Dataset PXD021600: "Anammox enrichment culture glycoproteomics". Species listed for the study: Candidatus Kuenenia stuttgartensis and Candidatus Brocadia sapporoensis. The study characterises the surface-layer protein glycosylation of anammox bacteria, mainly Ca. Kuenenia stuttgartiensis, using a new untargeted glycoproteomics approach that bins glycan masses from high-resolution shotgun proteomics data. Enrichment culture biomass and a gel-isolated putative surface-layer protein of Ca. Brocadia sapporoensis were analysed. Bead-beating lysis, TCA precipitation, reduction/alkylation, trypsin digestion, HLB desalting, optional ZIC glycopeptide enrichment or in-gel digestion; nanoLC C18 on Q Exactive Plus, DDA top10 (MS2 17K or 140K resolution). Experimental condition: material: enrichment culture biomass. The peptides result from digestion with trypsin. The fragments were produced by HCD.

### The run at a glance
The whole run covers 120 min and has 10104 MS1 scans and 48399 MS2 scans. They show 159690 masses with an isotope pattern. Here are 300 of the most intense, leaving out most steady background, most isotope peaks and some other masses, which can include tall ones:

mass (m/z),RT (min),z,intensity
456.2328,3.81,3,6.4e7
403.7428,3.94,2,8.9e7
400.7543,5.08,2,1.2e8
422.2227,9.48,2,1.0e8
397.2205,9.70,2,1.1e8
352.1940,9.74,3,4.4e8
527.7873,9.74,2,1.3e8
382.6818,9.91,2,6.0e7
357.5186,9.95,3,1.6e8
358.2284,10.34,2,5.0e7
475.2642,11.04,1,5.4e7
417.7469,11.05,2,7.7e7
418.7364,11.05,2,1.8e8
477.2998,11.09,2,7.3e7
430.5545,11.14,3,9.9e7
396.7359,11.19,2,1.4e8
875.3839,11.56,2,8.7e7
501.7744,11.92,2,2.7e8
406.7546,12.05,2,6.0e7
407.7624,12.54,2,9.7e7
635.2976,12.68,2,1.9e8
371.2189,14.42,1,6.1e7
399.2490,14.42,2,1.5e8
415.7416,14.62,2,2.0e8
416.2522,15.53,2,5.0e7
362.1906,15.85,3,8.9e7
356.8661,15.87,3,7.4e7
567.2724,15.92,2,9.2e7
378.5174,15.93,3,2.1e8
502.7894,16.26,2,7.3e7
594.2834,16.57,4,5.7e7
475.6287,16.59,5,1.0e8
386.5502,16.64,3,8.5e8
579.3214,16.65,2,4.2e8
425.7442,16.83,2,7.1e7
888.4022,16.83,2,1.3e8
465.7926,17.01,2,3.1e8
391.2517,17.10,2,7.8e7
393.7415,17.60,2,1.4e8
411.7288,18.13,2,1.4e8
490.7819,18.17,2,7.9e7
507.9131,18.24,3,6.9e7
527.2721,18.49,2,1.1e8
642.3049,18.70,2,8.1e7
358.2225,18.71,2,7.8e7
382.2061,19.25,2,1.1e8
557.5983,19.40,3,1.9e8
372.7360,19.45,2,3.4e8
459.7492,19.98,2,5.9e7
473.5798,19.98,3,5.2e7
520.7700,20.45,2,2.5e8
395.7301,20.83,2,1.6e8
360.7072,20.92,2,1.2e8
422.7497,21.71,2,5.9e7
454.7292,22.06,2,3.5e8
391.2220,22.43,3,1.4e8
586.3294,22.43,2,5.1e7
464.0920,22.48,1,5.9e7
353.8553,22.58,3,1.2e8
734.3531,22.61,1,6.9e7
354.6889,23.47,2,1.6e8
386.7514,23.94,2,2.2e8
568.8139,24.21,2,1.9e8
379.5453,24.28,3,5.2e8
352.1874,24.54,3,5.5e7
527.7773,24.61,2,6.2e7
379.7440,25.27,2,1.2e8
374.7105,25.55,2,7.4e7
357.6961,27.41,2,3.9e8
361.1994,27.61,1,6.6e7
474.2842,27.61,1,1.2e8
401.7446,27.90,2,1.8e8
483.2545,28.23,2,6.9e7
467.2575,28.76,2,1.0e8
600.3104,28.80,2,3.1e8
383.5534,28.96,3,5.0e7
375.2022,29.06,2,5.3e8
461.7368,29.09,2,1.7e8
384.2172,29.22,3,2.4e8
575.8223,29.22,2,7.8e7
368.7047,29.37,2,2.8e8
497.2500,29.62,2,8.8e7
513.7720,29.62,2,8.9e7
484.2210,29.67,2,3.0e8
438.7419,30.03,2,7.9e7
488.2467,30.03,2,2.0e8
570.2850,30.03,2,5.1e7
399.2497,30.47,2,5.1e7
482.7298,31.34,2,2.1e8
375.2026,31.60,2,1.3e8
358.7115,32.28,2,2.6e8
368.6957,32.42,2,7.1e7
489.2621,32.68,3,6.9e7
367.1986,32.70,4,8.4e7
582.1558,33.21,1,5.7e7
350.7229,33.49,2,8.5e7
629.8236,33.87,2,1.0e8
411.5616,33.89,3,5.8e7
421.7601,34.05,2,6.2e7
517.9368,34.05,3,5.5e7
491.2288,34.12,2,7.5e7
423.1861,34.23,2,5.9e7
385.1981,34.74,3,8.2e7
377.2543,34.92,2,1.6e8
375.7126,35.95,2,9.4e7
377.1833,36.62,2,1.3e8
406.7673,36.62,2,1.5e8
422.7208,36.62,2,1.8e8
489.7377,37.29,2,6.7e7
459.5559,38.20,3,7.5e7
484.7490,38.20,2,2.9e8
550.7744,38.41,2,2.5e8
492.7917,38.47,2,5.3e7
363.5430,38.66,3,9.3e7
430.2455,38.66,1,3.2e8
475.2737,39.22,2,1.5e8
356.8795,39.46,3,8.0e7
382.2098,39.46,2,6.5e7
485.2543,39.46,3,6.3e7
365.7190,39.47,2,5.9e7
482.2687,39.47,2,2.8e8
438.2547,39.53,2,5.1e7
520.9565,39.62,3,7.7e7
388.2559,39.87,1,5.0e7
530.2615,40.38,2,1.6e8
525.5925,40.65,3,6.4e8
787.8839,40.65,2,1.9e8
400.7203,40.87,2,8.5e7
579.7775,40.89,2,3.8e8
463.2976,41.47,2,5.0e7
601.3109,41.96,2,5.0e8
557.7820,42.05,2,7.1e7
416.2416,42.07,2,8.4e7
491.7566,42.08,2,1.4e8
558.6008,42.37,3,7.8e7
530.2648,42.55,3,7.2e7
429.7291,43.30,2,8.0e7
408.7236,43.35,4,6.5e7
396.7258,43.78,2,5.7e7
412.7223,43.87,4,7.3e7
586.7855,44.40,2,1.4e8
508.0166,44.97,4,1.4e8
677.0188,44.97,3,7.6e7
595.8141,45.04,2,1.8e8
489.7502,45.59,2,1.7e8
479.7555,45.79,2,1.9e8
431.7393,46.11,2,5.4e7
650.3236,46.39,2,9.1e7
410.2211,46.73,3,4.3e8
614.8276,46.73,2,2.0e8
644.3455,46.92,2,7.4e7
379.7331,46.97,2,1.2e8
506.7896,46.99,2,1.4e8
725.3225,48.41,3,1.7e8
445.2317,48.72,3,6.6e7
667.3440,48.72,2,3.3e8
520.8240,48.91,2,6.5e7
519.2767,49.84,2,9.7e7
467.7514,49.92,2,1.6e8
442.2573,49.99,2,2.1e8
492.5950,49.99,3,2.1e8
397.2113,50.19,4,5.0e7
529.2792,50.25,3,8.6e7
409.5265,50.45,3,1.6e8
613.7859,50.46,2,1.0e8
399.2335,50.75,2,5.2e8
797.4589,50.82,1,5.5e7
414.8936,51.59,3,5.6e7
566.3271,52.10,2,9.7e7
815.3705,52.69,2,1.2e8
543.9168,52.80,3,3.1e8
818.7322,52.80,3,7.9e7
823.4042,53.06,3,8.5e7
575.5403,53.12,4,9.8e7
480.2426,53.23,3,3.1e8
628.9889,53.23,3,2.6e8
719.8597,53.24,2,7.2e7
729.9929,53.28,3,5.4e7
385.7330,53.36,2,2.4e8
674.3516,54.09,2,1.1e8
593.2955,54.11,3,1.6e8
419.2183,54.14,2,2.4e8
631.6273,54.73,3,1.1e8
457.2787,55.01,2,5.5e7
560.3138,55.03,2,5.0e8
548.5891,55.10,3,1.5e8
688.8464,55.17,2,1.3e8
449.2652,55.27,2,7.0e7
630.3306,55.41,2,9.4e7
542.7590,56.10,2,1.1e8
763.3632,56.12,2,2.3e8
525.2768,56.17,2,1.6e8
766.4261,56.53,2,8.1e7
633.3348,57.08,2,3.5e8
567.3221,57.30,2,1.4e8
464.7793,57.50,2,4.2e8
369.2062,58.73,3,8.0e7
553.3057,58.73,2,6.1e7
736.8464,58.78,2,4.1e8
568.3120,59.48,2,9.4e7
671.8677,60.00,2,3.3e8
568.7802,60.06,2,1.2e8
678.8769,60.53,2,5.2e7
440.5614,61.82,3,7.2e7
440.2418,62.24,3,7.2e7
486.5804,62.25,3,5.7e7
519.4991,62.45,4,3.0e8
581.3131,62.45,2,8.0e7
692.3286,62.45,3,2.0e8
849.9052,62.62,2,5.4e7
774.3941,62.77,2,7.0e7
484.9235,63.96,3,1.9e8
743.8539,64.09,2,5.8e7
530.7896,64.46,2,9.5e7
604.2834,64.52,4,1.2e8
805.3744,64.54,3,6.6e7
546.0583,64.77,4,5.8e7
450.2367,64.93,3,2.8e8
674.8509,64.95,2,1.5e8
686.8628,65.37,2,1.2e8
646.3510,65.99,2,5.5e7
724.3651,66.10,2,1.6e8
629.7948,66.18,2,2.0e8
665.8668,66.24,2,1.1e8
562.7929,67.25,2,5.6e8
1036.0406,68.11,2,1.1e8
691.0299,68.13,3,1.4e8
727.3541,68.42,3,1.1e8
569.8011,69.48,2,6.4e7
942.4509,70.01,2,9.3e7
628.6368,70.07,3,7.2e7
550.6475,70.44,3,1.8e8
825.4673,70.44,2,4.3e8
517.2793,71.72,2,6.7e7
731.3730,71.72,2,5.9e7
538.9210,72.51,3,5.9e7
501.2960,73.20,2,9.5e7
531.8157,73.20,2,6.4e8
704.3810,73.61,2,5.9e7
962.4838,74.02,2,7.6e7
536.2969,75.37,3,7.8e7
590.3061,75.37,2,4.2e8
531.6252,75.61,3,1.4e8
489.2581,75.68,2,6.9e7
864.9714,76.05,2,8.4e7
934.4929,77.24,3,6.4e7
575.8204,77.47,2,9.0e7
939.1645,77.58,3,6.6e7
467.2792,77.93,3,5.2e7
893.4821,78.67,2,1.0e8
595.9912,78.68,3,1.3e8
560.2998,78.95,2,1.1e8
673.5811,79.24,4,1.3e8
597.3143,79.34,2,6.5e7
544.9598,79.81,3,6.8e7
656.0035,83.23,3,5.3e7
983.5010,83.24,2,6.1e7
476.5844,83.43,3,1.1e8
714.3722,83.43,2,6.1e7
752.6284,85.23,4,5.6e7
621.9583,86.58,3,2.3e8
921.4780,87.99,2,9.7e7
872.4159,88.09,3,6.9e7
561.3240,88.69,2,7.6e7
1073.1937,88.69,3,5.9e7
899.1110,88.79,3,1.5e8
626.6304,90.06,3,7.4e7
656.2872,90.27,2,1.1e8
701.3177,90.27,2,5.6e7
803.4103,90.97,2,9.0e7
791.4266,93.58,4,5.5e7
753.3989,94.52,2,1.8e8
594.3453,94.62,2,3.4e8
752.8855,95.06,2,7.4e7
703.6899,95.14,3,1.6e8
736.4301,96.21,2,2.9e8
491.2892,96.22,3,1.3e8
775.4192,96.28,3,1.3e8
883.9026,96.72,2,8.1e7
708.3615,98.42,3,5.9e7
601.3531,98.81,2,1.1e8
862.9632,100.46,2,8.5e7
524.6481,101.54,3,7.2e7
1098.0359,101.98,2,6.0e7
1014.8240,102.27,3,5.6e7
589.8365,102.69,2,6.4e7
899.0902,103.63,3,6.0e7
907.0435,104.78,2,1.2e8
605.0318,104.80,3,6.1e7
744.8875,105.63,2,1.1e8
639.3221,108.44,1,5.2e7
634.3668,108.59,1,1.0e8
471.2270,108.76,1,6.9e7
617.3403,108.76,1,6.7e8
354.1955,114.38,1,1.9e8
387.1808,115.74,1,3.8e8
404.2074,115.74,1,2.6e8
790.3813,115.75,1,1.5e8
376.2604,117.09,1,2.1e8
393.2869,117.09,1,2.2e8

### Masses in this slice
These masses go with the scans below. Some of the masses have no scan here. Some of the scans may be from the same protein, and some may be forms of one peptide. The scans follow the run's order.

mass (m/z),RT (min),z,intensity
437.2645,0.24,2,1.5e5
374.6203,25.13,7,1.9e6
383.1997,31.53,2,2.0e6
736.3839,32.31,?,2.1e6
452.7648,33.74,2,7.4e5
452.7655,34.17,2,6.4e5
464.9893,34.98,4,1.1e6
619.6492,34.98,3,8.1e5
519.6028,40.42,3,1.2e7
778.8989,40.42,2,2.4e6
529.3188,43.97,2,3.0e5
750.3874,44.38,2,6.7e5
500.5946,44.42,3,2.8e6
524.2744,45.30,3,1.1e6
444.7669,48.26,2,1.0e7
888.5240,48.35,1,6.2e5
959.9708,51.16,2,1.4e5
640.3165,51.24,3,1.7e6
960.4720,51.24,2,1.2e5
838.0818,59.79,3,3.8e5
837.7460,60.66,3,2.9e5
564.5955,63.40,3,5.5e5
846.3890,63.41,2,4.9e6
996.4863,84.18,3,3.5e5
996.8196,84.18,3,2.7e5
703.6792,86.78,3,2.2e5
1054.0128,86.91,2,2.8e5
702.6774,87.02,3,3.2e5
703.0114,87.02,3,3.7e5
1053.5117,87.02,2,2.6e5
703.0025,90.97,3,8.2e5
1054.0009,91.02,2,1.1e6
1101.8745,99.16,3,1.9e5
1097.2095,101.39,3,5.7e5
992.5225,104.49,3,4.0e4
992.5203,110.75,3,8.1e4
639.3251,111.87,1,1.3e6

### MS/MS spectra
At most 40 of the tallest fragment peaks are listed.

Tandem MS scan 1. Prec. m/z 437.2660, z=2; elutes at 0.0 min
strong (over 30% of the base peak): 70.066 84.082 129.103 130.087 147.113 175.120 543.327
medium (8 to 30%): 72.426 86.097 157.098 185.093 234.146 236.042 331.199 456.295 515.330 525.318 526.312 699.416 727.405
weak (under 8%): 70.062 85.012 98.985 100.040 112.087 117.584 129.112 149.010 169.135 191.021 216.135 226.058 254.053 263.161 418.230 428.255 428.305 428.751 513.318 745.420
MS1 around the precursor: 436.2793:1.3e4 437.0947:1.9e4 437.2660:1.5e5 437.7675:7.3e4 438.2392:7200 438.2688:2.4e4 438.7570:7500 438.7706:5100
First choice: RVSISPSK 0.75
Interpreted peaks:
147.113 y1 +K
234.146 y2 +S
331.199 y3 +P
418.230 y4 +S
456.295 b4
543.327 b5 +S
129.103 y1-H2O
130.087 y1-NH3
216.135 y2-H2O
525.318 b5-H2O
263.161 b5-H2O^2+
129.112 a1
515.330 a5
428.255 parent-H2O^2+
428.751 parent-NH3^2+
157.098 internal-SP-CO
185.093 internal-SP
70.066 imm(P)
84.082 imm(K-NH3)
86.097 imm(L/I)
112.087 imm(R-NH3)

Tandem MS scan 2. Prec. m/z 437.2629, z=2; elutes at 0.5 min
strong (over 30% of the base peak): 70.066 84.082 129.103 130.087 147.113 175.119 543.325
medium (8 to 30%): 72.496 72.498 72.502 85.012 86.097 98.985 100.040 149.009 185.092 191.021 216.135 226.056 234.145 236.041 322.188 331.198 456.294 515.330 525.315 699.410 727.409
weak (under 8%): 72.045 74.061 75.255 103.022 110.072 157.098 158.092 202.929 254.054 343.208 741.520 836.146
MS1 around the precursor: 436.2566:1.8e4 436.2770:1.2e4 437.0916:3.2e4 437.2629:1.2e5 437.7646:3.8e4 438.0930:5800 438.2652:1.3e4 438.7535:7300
First choice: RVSISPSK 0.90
Interpreted peaks:
147.113 y1 +K
234.145 y2 +S
331.198 y3 +P
343.208 b3 +RVS
456.294 b4 +I
543.325 b5 +S
727.409 b7 +PS
129.103 y1-H2O
130.087 y1-NH3
216.135 y2-H2O
699.410 y7-H2O
525.315 b5-H2O
515.330 a5
157.098 internal-SP-CO
185.092 internal-SP
70.066 imm(P)
84.082 imm(K-NH3)
86.097 imm(L/I)

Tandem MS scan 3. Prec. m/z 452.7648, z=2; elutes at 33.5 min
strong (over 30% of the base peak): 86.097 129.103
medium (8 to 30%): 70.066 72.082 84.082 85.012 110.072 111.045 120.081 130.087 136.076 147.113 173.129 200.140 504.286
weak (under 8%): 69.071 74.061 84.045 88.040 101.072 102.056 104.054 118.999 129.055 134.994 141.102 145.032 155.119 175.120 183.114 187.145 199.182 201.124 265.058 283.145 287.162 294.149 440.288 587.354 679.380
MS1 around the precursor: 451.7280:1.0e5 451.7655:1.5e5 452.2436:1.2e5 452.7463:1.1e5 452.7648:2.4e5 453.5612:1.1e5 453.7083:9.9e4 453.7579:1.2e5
First choice: ISSLPLM(ox)K 0.99
Interpreted peaks:
147.113 y1 +K
294.149 y2 +M(ox)
504.286 y4 +PL
201.124 b2 +IS
129.103 y1-H2O
130.087 y1-NH3
440.288 y4-CH4SO
183.114 b2-H2O
173.129 a2
70.066 imm(P)
84.082 imm(K-NH3)
86.097 imm(L/I)
104.054 imm(M)

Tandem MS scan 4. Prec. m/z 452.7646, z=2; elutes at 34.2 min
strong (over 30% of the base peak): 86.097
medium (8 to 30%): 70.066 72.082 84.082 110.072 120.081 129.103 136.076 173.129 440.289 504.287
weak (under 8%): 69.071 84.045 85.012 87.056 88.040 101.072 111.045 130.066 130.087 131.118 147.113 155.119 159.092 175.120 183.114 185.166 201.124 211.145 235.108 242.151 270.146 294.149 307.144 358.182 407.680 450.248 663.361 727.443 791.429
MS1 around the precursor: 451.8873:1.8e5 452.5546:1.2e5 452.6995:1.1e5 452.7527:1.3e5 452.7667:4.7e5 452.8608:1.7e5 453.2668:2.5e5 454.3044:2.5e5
The same precursor as scan 3. Recurring here: that scan's b2, y1, y2 and y4.
First choice: ISSLPLM(ox)K 0.99
Interpreted peaks:
147.113 y1 +K
294.149 y2 +M(ox)
504.287 y4 +PL
791.429 y7 +SSL
201.124 b2 +IS
129.103 y1-H2O
130.087 y1-NH3
440.289 y4-CH4SO
727.443 y7-CH4SO
183.114 b2-H2O
270.146 b3-H2O
173.129 a2
211.145 internal-LP
358.182 internal-PLM(ox)
70.066 imm(P)
84.082 imm(K-NH3)
86.097 imm(L/I)

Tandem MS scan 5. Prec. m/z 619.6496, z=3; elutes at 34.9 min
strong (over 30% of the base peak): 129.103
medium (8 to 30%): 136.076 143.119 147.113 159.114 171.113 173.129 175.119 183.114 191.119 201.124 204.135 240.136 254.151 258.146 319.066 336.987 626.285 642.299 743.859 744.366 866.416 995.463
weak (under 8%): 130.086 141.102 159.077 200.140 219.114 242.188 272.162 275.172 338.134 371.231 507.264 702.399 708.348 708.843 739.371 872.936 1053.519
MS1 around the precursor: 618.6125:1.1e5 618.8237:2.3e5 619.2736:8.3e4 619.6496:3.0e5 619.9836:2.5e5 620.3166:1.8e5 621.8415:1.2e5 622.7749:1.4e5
First choice: ISAVAC(cam)GSDHSLAIRN(deam)GK 0.85
Interpreted peaks:
147.113 y1 +K
204.135 y2 +G
708.348 y13^2+
743.859 y14^2+ +A
201.124 b2 +IS
272.162 b3 +A
371.231 b4 +V
129.103 y1-H2O
130.086 y1-NH3
183.114 b2-H2O
254.151 b3-H2O
173.129 a2
240.136 internal-SAV-H2O
258.146 internal-SAV
744.366 y14^2+ 13C

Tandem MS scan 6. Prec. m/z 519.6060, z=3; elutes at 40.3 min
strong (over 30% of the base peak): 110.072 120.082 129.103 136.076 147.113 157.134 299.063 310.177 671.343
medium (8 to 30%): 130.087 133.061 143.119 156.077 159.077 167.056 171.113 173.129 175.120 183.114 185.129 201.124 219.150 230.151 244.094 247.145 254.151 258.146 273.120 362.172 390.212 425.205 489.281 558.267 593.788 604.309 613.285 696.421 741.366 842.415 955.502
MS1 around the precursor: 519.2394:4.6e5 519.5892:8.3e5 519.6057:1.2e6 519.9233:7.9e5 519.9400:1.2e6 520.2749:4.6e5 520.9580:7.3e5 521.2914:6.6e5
First choice: ISAVAC(cam)GSDHSLAIR 0.90; alternatively TKVENNTVFVDYK 0.05
Another sequence also explains some of the peaks.
Interpreted peaks, assuming the first:
175.120 y1 +R
696.421 y6
955.502 y9 +GSD
558.267 y10^2+ +C(cam)
593.788 y11^2+ +A
201.124 b2 +IS
183.114 b2-H2O
254.151 b3-H2O
173.129 a2
110.072 imm(H)

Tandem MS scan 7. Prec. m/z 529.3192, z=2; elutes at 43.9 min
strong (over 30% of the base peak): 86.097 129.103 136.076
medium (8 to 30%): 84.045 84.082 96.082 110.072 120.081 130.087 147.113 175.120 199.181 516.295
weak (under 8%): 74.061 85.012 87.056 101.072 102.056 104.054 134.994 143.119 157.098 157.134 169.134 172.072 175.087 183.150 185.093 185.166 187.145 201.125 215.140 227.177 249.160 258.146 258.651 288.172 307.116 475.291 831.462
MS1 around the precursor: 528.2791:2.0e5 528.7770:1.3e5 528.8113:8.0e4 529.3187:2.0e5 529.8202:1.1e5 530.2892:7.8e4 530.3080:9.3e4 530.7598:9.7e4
First choice: IIENISLQK 0.90
Interpreted peaks:
147.113 y1 +K
475.291 y4 +SLQ
831.462 y7 +ENI
227.177 b2 +II
129.103 y1-H2O
130.087 y1-NH3
258.146 y2-NH3
199.181 a2
84.045 imm(E-H2O)
84.082 imm(K-NH3)
86.097 imm(L/I)
87.056 imm(N)
101.072 imm(Q)
102.056 imm(E)

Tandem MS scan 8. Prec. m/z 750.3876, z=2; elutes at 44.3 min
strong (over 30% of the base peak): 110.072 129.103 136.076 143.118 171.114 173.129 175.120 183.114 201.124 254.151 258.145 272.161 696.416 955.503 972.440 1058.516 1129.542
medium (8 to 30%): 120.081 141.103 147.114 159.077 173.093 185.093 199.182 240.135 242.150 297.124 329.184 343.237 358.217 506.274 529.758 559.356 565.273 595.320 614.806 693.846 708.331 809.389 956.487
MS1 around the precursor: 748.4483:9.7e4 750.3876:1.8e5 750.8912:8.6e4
Against scan 6, this peptide measures about 57.04 Da lighter. The peaks in common include that scan's b2, y1, y6 and y9. Shifted by that mass, divided by the ion's charge: scan 6's y10^2+ to 529.758, y11^2+ to 565.273.
First choice: ISAVACGSDHSLAIR 0.99
Interpreted peaks:
175.120 y1 +R
559.356 y5
696.416 y6 +H
955.503 y9 +GSD
1058.516 y10 +C
529.758 y10^2+
1129.542 y11 +A
565.273 y11^2+
614.806 y12^2+ +V
693.846 y14^2+ +SA
201.124 b2 +IS
272.161 b3 +A
183.114 b2-H2O
254.151 b3-H2O
173.129 a2
143.118 internal-AV-CO
159.077 internal-SA
171.114 internal-AV
240.135 internal-SAV-H2O
242.150 internal-AVA
258.145 internal-SAV
329.184 internal-SAVA
110.072 imm(H)

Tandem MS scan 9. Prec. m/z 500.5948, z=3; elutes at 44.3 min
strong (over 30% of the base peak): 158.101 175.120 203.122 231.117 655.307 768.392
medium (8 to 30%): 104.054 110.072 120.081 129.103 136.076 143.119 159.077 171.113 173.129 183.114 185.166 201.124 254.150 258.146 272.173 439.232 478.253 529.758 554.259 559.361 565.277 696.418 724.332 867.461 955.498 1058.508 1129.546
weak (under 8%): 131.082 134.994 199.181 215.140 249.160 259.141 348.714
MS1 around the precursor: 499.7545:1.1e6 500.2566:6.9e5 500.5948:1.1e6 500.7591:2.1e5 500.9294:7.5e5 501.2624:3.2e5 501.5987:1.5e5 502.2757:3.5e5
The same neutral mass as scan 8, in a different charge state and at about the same time. Shared peaks include scan 8's y1, y5, y6, y9, y10, y10^2+, y11 and y11^2+.
First choice: ISAVACGSDHSLAIR 0.99
Interpreted peaks:
175.120 y1 +R
559.361 y5
696.418 y6 +H
348.714 y6^2+
955.498 y9 +GSD
478.253 y9^2+
1058.508 y10 +C
529.758 y10^2+
1129.546 y11 +A
565.277 y11^2+
201.124 b2 +IS
183.114 b2-H2O
254.150 b3-H2O
173.129 a2
258.146 internal-SAV
110.072 imm(H)

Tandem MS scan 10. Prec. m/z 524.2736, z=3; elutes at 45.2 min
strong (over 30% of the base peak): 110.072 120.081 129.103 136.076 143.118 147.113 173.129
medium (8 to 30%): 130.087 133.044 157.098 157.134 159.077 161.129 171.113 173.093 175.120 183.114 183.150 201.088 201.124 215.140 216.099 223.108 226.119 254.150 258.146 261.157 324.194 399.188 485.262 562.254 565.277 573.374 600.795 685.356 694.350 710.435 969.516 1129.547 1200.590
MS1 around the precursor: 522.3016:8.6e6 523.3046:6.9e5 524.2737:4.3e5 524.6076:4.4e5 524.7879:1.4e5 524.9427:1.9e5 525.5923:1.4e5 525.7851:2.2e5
First choice: no peptide assigned

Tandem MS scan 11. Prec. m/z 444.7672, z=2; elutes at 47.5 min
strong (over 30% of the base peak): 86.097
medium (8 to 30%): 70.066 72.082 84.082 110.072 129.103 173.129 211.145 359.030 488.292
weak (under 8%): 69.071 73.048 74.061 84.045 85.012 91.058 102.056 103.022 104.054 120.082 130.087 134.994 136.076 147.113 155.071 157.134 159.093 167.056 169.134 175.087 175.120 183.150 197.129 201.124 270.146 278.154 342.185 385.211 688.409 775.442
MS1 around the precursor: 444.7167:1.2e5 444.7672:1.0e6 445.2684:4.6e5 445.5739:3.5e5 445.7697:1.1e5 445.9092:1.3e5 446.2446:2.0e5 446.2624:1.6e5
Relative to scan 4, the neutral mass is about 15.99 Da lighter. Shared peaks include that scan's b2 and y1. Shifted by that mass: that scan's y2 to 278.154, y4 to 488.292, y7 to 775.442.
First choice: ISSLPLMK 0.99
Interpreted peaks:
147.113 y1 +K
278.154 y2 +M
488.292 y4 +PL
688.409 y6 +SL
775.442 y7 +S
201.124 b2 +IS
129.103 y1-H2O
130.087 y1-NH3
270.146 b3-H2O
173.129 a2
183.150 internal-LP-CO
211.145 internal-LP
342.185 internal-PLM
385.211 internal-SSLP
70.066 imm(P)
84.082 imm(K-NH3)
86.097 imm(L/I)
104.054 imm(M)

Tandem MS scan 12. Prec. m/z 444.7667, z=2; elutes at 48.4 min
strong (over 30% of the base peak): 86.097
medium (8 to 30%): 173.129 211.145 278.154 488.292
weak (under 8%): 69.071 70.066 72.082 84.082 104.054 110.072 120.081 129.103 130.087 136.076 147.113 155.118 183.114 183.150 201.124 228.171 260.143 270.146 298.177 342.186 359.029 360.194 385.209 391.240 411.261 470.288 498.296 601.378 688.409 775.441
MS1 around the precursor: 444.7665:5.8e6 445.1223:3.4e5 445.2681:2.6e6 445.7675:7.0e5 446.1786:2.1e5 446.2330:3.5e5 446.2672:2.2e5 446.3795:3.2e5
The same precursor as scan 11. Recurring here: that scan's b2, y1, y2, y4, y6 and y7.
First choice: ISSLPLMK 0.99
Interpreted peaks:
147.113 y1 +K
278.154 y2 +M
391.240 y3 +L
488.292 y4 +P
601.378 y5 +L
688.409 y6 +S
775.441 y7 +S
201.124 b2 +IS
498.296 b5 +SLP
129.103 y1-H2O
130.087 y1-NH3
260.143 y2-H2O
183.114 b2-H2O
270.146 b3-H2O
173.129 a2
183.150 internal-LP-CO
211.145 internal-LP
298.177 internal-SLP
342.186 internal-PLM
385.209 internal-SSLP
411.261 internal-SLPL
70.066 imm(P)
84.082 imm(K-NH3)
86.097 imm(L/I)
104.054 imm(M)

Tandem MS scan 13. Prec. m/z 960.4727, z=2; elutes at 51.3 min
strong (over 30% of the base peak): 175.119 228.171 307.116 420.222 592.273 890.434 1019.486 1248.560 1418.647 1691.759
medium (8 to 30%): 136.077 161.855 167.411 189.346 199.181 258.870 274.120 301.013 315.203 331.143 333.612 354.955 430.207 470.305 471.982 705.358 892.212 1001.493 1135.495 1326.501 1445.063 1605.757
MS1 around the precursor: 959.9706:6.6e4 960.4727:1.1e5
First choice: VKSWGLNDEGQLGDGSTR via the M+1 peak 0.99
Interpreted peaks:
175.119 y1 +R
420.222 y4 +GST
592.273 y6 +GD
705.358 y7 +L
890.434 y9 +GQ
1019.486 y10 +E
1248.560 y12 +ND
1418.647 y14 +GL
1691.759 y16 +SW
228.171 b2 +VK
315.203 b3 +S
274.120 internal-SW
331.143 internal-SWG

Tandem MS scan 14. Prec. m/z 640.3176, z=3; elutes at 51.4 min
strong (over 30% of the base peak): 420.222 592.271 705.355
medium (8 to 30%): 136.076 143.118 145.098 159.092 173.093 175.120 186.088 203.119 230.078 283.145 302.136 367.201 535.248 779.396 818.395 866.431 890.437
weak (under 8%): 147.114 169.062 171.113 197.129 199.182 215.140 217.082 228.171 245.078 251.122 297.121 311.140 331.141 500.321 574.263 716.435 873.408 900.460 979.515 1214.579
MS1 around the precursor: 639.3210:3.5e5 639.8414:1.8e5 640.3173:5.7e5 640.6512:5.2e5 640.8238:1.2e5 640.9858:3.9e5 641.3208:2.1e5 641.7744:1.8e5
First choice: VKSWGLNDEGQLGDGSTR 0.90
Interpreted peaks:
175.120 y1 +R
420.222 y4 +GST
535.248 y5 +D
592.271 y6 +G
705.355 y7 +L
890.437 y9 +GQ
228.171 b2 +VK
900.460 b8
1214.579 b11 +EGQ
574.263 y6-H2O
873.408 y9-NH3
143.118 internal-GL-CO
171.113 internal-GL
186.088 internal-GQ
217.082 internal-DE-CO
230.078 internal-ND
245.078 internal-DE
331.141 internal-SWG
159.092 imm(W)

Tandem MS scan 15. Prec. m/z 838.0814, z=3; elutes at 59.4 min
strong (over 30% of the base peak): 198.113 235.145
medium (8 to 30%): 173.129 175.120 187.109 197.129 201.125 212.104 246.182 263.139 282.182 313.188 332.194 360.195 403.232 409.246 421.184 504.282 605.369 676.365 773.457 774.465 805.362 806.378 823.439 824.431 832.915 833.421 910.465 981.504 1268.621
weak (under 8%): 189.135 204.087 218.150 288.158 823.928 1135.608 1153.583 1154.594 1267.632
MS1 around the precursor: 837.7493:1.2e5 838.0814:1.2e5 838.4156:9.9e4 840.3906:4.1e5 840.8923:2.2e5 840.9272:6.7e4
First choice: VSISPSKLTSDEN(deam)GNASFTATANAK via the M+1 peak 0.75; alternatively VSISPSKLTSDENGN(deam)ASFTATANAK via the M+1 peak 0.15
Interpreted peaks, assuming the first:
218.150 y2 +AK
332.194 y3 +N
403.232 y4 +A
504.282 y5 +T
676.365 y7 +TA
823.439 y8 +F
910.465 y9 +S
981.504 y10 +A
187.109 b2 +VS
201.125 y2-NH3
282.182 b3-H2O
288.158 internal-SIS
313.188 internal-PSK

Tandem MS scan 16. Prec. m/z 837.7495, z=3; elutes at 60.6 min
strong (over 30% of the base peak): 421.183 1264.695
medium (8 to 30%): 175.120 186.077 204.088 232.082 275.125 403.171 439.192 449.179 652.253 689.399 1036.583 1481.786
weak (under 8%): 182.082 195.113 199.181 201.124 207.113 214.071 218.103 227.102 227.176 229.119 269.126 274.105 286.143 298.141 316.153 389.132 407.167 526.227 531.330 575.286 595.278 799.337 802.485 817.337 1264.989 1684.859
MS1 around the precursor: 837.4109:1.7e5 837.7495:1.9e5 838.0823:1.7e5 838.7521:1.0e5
First choice: no confident match

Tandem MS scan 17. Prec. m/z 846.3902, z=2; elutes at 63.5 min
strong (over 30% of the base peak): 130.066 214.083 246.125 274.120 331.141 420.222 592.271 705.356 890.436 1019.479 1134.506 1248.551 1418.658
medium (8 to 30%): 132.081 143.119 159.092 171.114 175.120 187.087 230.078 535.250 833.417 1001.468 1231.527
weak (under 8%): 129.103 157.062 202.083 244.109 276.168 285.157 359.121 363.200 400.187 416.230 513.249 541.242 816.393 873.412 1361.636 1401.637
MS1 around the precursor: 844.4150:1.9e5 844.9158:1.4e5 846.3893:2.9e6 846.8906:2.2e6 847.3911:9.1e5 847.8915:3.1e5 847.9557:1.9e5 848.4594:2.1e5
Compared with scan 14, the neutral mass is about 227.17 Da lighter. Shared peaks include that scan's y1, y4, y5, y6, y7 and y9.
First choice: SWGLNDEGQLGDGSTR 0.99
Interpreted peaks:
175.120 y1 +R
276.168 y2 +T
363.200 y3 +S
420.222 y4 +G
535.250 y5 +D
592.271 y6 +G
705.356 y7 +L
833.417 y8 +Q
890.436 y9 +G
1019.479 y10 +E
1134.506 y11 +D
1248.551 y12 +N
1361.636 y13 +L
1418.658 y14 +G
274.120 b2 +SW
331.141 b3 +G
816.393 y8-NH3
873.412 y9-NH3
1001.468 y10-H2O
1231.527 y12-NH3
1401.637 y14-NH3
541.242 b5-NH3
246.125 a2
143.119 internal-GL-CO
171.114 internal-GL
202.083 internal-ND-CO
230.078 internal-ND
244.109 internal-WG
285.157 internal-GLN
359.121 internal-NDE
400.187 internal-GLND
159.092 imm(W)

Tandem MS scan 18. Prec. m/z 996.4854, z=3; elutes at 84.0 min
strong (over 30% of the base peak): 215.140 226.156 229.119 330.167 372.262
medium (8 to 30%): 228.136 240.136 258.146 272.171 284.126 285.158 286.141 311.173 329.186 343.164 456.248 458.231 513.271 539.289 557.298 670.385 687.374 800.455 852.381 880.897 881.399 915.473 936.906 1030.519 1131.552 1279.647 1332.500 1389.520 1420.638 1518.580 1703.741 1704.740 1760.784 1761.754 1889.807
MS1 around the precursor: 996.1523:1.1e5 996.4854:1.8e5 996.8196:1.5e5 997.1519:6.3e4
First choice: TIDLNLGVTAVEGPGEC(cam)ETDDIEADPKK via the M+1 peak 0.99
Interpreted peaks:
372.262 y3 +PKK
687.374 y6 +EAD
800.455 y7 +I
915.473 y8 +D
1030.519 y9 +D
1131.552 y10 +T
1420.638 y12 +C(cam)E
1703.741 y15 +PGE
852.381 y15^2+
1760.784 y16 +G
880.897 y16^2+
1889.807 y17 +E
215.140 b2 +TI
330.167 b3 +D
557.298 b5 +LN
670.385 b6 +L
936.906 y17-NH3^2+
539.289 b5-H2O
226.156 internal-PK
228.136 internal-LN
229.119 internal-ID
240.136 internal-GVT-H2O
258.146 internal-GVT
284.126 internal-EGP
285.158 internal-NLG
286.141 internal-VEG
329.186 internal-GVTA
343.164 internal-DLN
456.248 internal-IDLN
881.399 y16^2+ 13C
1704.740 y15 13C

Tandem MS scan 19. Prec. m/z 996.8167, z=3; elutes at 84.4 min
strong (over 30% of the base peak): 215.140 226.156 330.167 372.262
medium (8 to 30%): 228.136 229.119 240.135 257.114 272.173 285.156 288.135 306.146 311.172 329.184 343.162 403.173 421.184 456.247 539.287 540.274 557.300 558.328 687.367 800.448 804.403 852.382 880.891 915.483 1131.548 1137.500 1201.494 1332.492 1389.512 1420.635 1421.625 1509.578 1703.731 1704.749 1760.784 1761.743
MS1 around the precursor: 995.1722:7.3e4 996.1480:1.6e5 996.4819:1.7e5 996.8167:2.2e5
First choice: TIDLNLGVTAVEGPGEC(cam)ETDDIEADPKK via the M+2 peak 0.90
Interpreted peaks:
372.262 y3 +PKK
558.328 y5 +AD
687.367 y6 +E
800.448 y7 +I
915.483 y8 +D
1131.548 y10 +TD
1420.635 y12 +C(cam)E
1703.731 y15 +PGE
852.382 y15^2+
1760.784 y16 +G
880.891 y16^2+
215.140 b2 +TI
330.167 b3 +D
557.300 b5 +LN
539.287 b5-H2O
540.274 b5-NH3
226.156 internal-PK
228.136 internal-LN
229.119 internal-ID
285.156 internal-NLG
329.184 internal-GVTA
343.162 internal-DLN
456.247 internal-IDLN
1704.749 y15 13C

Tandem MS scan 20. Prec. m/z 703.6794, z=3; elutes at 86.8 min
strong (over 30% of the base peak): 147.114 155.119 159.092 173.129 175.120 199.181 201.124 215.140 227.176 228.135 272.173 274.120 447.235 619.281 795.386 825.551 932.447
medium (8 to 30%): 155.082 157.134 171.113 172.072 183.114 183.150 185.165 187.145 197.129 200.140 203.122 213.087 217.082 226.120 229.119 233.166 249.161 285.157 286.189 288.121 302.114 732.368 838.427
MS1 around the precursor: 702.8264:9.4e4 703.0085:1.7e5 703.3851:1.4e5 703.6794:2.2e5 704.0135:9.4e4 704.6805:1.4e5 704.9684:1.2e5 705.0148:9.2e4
First choice: GNIYVWGLNGDGQLGDGTNR via the M+3 peak 0.85
Interpreted peaks:
175.120 y1 +R
447.235 y4 +GTN
619.281 y6 +GD
732.368 y7 +L
172.072 b2 +GN
285.157 b3 +I
159.092 imm(W)

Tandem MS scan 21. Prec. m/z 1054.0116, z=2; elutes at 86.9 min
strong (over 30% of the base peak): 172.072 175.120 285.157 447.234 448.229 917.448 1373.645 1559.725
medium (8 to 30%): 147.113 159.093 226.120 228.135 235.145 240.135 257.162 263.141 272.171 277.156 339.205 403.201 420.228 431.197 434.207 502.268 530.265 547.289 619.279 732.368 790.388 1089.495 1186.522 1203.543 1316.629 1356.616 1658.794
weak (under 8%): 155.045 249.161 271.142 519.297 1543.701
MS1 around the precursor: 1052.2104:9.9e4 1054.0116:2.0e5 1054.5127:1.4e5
First choice: GNIYVWGLNGDGQLGDGTNR via the M+1 peak 0.99
Interpreted peaks:
175.120 y1 +R
447.234 y4 +GTN
619.279 y6 +GD
732.368 y7 +L
917.448 y9 +GQ
1089.495 y11 +GD
1203.543 y12 +N
1316.629 y13 +L
1373.645 y14 +G
1559.725 y15 +W
1658.794 y16 +V
172.072 b2 +GN
285.157 b3 +I
547.289 b5 +YV
790.388 b7 +WG
1186.522 y12-NH3
155.045 b2-NH3
431.197 b4-NH3
530.265 b5-NH3
257.162 a3
519.297 a5
228.135 internal-NI
235.145 internal-YV-CO
249.161 internal-IY-CO
263.141 internal-YV
277.156 internal-IY
159.093 imm(W)

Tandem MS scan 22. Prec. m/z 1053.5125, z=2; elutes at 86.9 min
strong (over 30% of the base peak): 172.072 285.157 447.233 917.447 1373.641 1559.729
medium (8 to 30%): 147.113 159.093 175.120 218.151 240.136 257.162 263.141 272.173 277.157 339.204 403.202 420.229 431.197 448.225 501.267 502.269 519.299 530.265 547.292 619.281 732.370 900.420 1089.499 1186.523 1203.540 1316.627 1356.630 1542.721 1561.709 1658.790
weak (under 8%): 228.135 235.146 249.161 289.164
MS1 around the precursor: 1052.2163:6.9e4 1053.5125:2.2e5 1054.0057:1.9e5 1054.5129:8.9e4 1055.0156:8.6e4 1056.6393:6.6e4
First choice: GNIYVWGLNGDGQLGDGTNR 0.99
Interpreted peaks:
175.120 y1 +R
289.164 y2 +N
447.233 y4 +GT
619.281 y6 +GD
732.370 y7 +L
917.447 y9 +GQ
1089.499 y11 +GD
1203.540 y12 +N
1316.627 y13 +L
1373.641 y14 +G
1559.729 y15 +W
1658.790 y16 +V
172.072 b2 +GN
285.157 b3 +I
448.225 b4 +Y
547.292 b5 +V
900.420 y9-NH3
1186.523 y12-NH3
431.197 b4-NH3
530.265 b5-NH3
1356.630 b13-H2O
257.162 a3
420.229 a4
228.135 internal-NI
235.146 internal-YV-CO
249.161 internal-IY-CO
263.141 internal-YV
277.157 internal-IY
159.093 imm(W)

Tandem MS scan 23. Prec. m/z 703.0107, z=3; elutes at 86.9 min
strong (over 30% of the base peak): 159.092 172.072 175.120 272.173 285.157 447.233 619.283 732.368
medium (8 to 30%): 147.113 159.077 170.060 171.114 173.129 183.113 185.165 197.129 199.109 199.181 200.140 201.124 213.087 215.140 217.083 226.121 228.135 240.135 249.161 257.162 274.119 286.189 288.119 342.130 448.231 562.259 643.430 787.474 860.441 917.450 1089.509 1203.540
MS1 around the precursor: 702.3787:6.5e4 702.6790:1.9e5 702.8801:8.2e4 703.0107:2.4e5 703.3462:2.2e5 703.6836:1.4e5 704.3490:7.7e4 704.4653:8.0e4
First choice: GNIYVWGLNGDGQLGDGTNR via the M+1 peak 0.99
Interpreted peaks:
175.120 y1 +R
447.233 y4 +GTN
562.259 y5 +D
619.283 y6 +G
732.368 y7 +L
917.450 y9 +GQ
1203.540 y12 +NGD
172.072 b2 +GN
285.157 b3 +I
257.162 a3
159.077 internal-GT
171.114 internal-GL
200.140 internal-NI-CO
228.135 internal-NI
159.092 imm(W)

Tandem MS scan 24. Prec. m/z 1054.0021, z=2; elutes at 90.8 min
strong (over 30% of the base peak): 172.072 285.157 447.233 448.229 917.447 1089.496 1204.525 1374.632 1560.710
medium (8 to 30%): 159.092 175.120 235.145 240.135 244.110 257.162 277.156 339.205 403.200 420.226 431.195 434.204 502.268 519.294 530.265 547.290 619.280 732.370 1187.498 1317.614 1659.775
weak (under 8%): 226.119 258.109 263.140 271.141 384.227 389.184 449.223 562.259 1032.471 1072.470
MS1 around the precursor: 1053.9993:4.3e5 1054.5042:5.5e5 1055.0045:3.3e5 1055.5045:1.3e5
Compared with scan 22, the neutral mass is about 0.98 Da heavier. Shared peaks include that scan's b3, b5, y1, y4, y6, y7, y9 and y11. Shifted by that mass: that scan's y12 to 1204.525, y13 to 1317.614, y14 to 1374.632, y15 to 1560.710, y16 to 1659.775.
First choice: GNIYVWGLN(deam)GDGQLGDGTNR 0.99
Interpreted peaks:
175.120 y1 +R
447.233 y4 +GTN
562.259 y5 +D
619.280 y6 +G
732.370 y7 +L
917.447 y9 +GQ
1032.471 y10 +D
1089.496 y11 +G
1204.525 y12 +N(deam)
1317.614 y13 +L
1374.632 y14 +G
1560.710 y15 +W
1659.775 y16 +V
172.072 b2 +GN
285.157 b3 +I
547.290 b5 +YV
1072.470 y11-NH3
1187.498 y12-NH3
431.195 b4-NH3
530.265 b5-NH3
257.162 a3
519.294 a5
235.145 internal-YV-CO
244.110 internal-WG
263.140 internal-YV
277.156 internal-IY
449.223 internal-YVW
159.092 imm(W)

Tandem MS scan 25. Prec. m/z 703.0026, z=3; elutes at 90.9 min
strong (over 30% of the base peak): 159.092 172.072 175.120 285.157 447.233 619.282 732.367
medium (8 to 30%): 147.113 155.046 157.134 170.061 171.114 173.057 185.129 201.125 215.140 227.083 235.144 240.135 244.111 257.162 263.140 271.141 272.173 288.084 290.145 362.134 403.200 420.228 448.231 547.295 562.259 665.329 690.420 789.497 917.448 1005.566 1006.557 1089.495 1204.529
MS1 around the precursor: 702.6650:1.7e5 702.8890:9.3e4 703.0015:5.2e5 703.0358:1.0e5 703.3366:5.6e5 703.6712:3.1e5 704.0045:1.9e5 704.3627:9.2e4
The same neutral mass as scan 24, in a different charge state and at about the same time. Shared peaks include scan 24's y1, y4, y5, y6, y7, y9, y11 and y12.
First choice: GNIYVWGLN(deam)GDGQLGDGTNR 0.98
Interpreted peaks:
175.120 y1 +R
447.233 y4 +GTN
562.259 y5 +D
619.282 y6 +G
732.367 y7 +L
917.448 y9 +GQ
1089.495 y11 +GD
1204.529 y12 +N(deam)
172.072 b2 +GN
285.157 b3 +I
547.295 b5 +YV
155.046 b2-NH3
257.162 a3
171.114 internal-GL
173.057 internal-N(deam)G
235.144 internal-YV-CO
244.111 internal-WG
263.140 internal-YV
288.084 internal-N(deam)GD
159.092 imm(W)

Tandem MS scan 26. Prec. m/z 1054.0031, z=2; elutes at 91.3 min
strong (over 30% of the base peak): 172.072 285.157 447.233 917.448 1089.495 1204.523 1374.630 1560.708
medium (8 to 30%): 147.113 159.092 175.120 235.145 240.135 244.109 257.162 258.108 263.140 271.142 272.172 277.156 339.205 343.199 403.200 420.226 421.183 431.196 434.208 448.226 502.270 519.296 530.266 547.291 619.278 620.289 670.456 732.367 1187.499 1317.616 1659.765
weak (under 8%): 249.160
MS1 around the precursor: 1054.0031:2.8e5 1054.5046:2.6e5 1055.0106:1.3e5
Same precursor as scan 24 and at about the same time. The peaks in common include that scan's y7, y9, y11, y12, y13, y14, y15 and y16.
First choice: GNIYVWGLN(deam)GDGQLGDGTNR 0.99
Interpreted peaks:
175.120 y1 +R
447.233 y4 +GTN
619.278 y6 +GD
732.367 y7 +L
917.448 y9 +GQ
1089.495 y11 +GD
1204.523 y12 +N(deam)
1317.616 y13 +L
1374.630 y14 +G
1560.708 y15 +W
1659.765 y16 +V
172.072 b2 +GN
285.157 b3 +I
448.226 b4 +Y
547.291 b5 +V
1187.499 y12-NH3
431.196 b4-NH3
530.266 b5-NH3
257.162 a3
420.226 a4
519.296 a5
235.145 internal-YV-CO
244.109 internal-WG
249.160 internal-IY-CO
263.140 internal-YV
277.156 internal-IY
159.092 imm(W)

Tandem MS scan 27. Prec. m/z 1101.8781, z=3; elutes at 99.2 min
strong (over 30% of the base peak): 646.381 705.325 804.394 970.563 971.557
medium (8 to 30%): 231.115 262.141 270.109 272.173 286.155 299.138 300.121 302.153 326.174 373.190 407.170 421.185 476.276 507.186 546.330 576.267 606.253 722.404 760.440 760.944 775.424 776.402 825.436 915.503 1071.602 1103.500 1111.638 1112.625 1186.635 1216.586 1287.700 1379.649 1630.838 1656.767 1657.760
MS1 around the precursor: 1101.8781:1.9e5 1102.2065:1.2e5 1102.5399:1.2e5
First choice: VW(ox)AWGLNDEGQLGDGTNTNSTTPVEVTNLAK 0.35
Interpreted peaks:
546.330 y5
970.563 y9
302.153 b2 +VW(ox)
373.190 b3 +A

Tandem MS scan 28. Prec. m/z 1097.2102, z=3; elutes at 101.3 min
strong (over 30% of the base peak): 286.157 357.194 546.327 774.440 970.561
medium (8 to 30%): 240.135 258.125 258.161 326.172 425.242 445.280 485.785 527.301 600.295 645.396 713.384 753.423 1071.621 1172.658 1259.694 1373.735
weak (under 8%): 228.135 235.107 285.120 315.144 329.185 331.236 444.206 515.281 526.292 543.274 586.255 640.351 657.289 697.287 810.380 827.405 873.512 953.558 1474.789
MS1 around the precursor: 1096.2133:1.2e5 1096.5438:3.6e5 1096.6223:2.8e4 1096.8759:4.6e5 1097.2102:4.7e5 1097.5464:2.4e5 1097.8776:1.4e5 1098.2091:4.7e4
First choice: VWAWGLNDEGQLGDGTNTNSTTPVEVTNLAK via the M+2 peak 0.95
Interpreted peaks:
331.236 y3 +LAK
445.280 y4 +N
546.327 y5 +T
645.396 y6 +V
774.440 y7 +E
873.512 y8 +V
970.561 y9 +P
485.785 y9^2+
1071.621 y10 +T
1172.658 y11 +T
1259.694 y12 +S
1373.735 y13 +N
1474.789 y14 +T
286.157 b2 +VW
357.194 b3 +A
543.274 b4 +W
600.295 b5 +G
713.384 b6 +L
527.301 y10-H2O^2+
258.161 a2
515.281 a4
228.135 internal-LN
258.125 internal-WA
315.144 internal-AWG
326.172 internal-PVE
329.185 internal-TNL
425.242 internal-PVEV
444.206 internal-WAW
526.292 internal-PVEVT

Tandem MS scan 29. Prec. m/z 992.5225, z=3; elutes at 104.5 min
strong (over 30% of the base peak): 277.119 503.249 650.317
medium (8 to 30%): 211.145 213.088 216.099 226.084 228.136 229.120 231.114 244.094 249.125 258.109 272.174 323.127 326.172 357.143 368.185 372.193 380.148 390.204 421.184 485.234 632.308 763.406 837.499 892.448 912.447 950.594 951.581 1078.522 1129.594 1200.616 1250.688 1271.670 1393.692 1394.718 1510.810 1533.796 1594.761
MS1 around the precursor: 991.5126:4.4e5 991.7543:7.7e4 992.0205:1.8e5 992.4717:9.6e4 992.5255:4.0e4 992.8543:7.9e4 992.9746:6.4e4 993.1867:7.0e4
First choice: SSSAPLDVTGLSDIVYVAAGESHSLAITSK 0.60
Interpreted peaks:
1129.594 y11
1200.616 y12 +A
1271.670 y13 +A
1533.796 y15 +YV
244.094 b3-H2O

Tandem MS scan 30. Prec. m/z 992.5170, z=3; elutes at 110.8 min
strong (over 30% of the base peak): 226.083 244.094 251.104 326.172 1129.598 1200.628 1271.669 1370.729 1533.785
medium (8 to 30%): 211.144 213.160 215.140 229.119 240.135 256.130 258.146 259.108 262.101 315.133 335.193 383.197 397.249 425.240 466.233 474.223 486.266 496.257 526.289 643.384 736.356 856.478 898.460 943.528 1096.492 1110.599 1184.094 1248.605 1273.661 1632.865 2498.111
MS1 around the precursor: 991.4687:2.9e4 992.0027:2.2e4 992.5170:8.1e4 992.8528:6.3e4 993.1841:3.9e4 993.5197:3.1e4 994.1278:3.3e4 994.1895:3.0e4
First choice: SSSAPLDVTGLSDIVYVAAGESHSLAITSK 0.90
Interpreted peaks:
335.193 y3 +TSK
856.478 y8
943.528 y9 +S
1129.598 y11 +GE
1200.628 y12 +A
1271.669 y13 +A
1370.729 y14 +V
1533.785 y15 +Y
1632.865 y16 +V
1273.661 y25^2+
262.101 b3 +SSS
244.094 b3-H2O
315.133 b4-H2O
240.135 internal-VTG-H2O
256.130 internal-SAP
258.146 internal-VTG
326.172 internal-PLD
425.240 internal-PLDV
526.289 internal-PLDVT

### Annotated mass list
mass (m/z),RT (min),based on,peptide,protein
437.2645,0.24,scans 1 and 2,RVSISPSK,Similar to chromosomal condensation regulatory protein (Q1Q4M6)
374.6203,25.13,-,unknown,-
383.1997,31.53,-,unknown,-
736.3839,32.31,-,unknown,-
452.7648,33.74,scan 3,ISSLPLM(ox)K,Similar to chromosomal condensation regulatory protein (Q1Q4M6)
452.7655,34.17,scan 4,ISSLPLM(ox)K,Similar to chromosomal condensation regulatory protein (Q1Q4M6)
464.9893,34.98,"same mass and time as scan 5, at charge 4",ISAVAC(cam)GSDHSLAIRN(deam)GK,Similar to chromosomal condensation regulatory protein (Q1Q4M6)
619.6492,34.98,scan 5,ISAVAC(cam)GSDHSLAIRN(deam)GK,Similar to chromosomal condensation regulatory protein (Q1Q4M6)
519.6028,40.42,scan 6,ISAVAC(cam)GSDHSLAIR,Similar to chromosomal condensation regulatory protein (Q1Q4M6)
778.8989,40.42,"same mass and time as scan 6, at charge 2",ISAVAC(cam)GSDHSLAIR,Similar to chromosomal condensation regulatory protein (Q1Q4M6)
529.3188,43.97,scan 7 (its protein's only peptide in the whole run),IIENISLQK,Maltokinase (A0A2C9CCY3) (rests on one peptide)
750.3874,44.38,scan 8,ISAVACGSDHSLAIR,Similar to chromosomal condensation regulatory protein (Q1Q4M6)
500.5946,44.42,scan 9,ISAVACGSDHSLAIR,Similar to chromosomal condensation regulatory protein (Q1Q4M6)
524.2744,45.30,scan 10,unknown,-
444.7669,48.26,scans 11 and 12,ISSLPLMK,Similar to chromosomal condensation regulatory protein (Q1Q4M6)
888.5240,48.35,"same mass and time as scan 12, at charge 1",ISSLPLMK,Similar to chromosomal condensation regulatory protein (Q1Q4M6)
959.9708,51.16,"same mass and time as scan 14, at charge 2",VKSWGLNDEGQLGDGSTR,Similar to chromosomal condensation regulatory protein (Q1Q4M6)
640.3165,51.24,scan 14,VKSWGLNDEGQLGDGSTR,Similar to chromosomal condensation regulatory protein (Q1Q4M6)
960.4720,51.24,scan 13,VKSWGLNDEGQLGDGSTR via the M+1 peak,Similar to chromosomal condensation regulatory protein (Q1Q4M6)
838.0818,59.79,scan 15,VSISPSKLTSDEN(deam)GNASFTATANAK via the M+1 peak (uncertain),Similar to chromosomal condensation regulatory protein (Q1Q4M6)
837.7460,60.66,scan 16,unknown,-
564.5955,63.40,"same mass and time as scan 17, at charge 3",SWGLNDEGQLGDGSTR,Similar to chromosomal condensation regulatory protein (Q1Q4M6)
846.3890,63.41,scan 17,SWGLNDEGQLGDGSTR,Similar to chromosomal condensation regulatory protein (Q1Q4M6)
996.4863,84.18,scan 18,TIDLNLGVTAVEGPGEC(cam)ETDDIEADPKK via the M+1 peak,Similar to chromosomal condensation regulatory protein (Q1Q4M6)
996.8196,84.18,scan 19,TIDLNLGVTAVEGPGEC(cam)ETDDIEADPKK via the M+2 peak,Similar to chromosomal condensation regulatory protein (Q1Q4M6)
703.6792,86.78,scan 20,GNIYVWGLNGDGQLGDGTNR via the M+3 peak,Similar to chromosomal condensation regulatory protein (Q1Q4M6)
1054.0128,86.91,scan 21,GNIYVWGLNGDGQLGDGTNR via the M+1 peak,Similar to chromosomal condensation regulatory protein (Q1Q4M6)
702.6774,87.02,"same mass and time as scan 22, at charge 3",GNIYVWGLNGDGQLGDGTNR,Similar to chromosomal condensation regulatory protein (Q1Q4M6)
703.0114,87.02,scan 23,GNIYVWGLNGDGQLGDGTNR via the M+1 peak,Similar to chromosomal condensation regulatory protein (Q1Q4M6)
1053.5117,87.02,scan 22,GNIYVWGLNGDGQLGDGTNR,Similar to chromosomal condensation regulatory protein (Q1Q4M6)
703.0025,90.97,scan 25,GNIYVWGLN(deam)GDGQLGDGTNR,Similar to chromosomal condensation regulatory protein (Q1Q4M6)
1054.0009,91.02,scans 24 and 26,GNIYVWGLN(deam)GDGQLGDGTNR,Similar to chromosomal condensation regulatory protein (Q1Q4M6)
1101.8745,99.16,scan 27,VW(ox)AWGLNDEGQLGDGTNTNSTTPVEVTNLAK (only a guess),"Similar to chromosomal condensation regulatory protein (Q1Q4M6), if the peptide is right"
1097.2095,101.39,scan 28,VWAWGLNDEGQLGDGTNTNSTTPVEVTNLAK via the M+2 peak,Similar to chromosomal condensation regulatory protein (Q1Q4M6)
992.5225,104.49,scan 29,SSSAPLDVTGLSDIVYVAAGESHSLAITSK (uncertain),"Similar to chromosomal condensation regulatory protein (Q1Q4M6), if the peptide is right"
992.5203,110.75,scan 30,SSSAPLDVTGLSDIVYVAAGESHSLAITSK,Similar to chromosomal condensation regulatory protein (Q1Q4M6)
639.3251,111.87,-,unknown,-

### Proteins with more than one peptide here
- Scans 2, 3, 4, 5, 6, 8, 9, 11, 12, 13, 14, 15, 17, 18, 19, 20, 21, 22, 23, 24, 25, 26, 28 and 30: 11 peptides of Similar to chromosomal condensation regulatory protein (kuste4197, Q1Q4M6, Kuenenia stuttgartiensis). These scans cover residues 306-313, 384-500, 507-534 and 573-598 of its 620 residues. Scans 1, 27 and 29 may belong here too.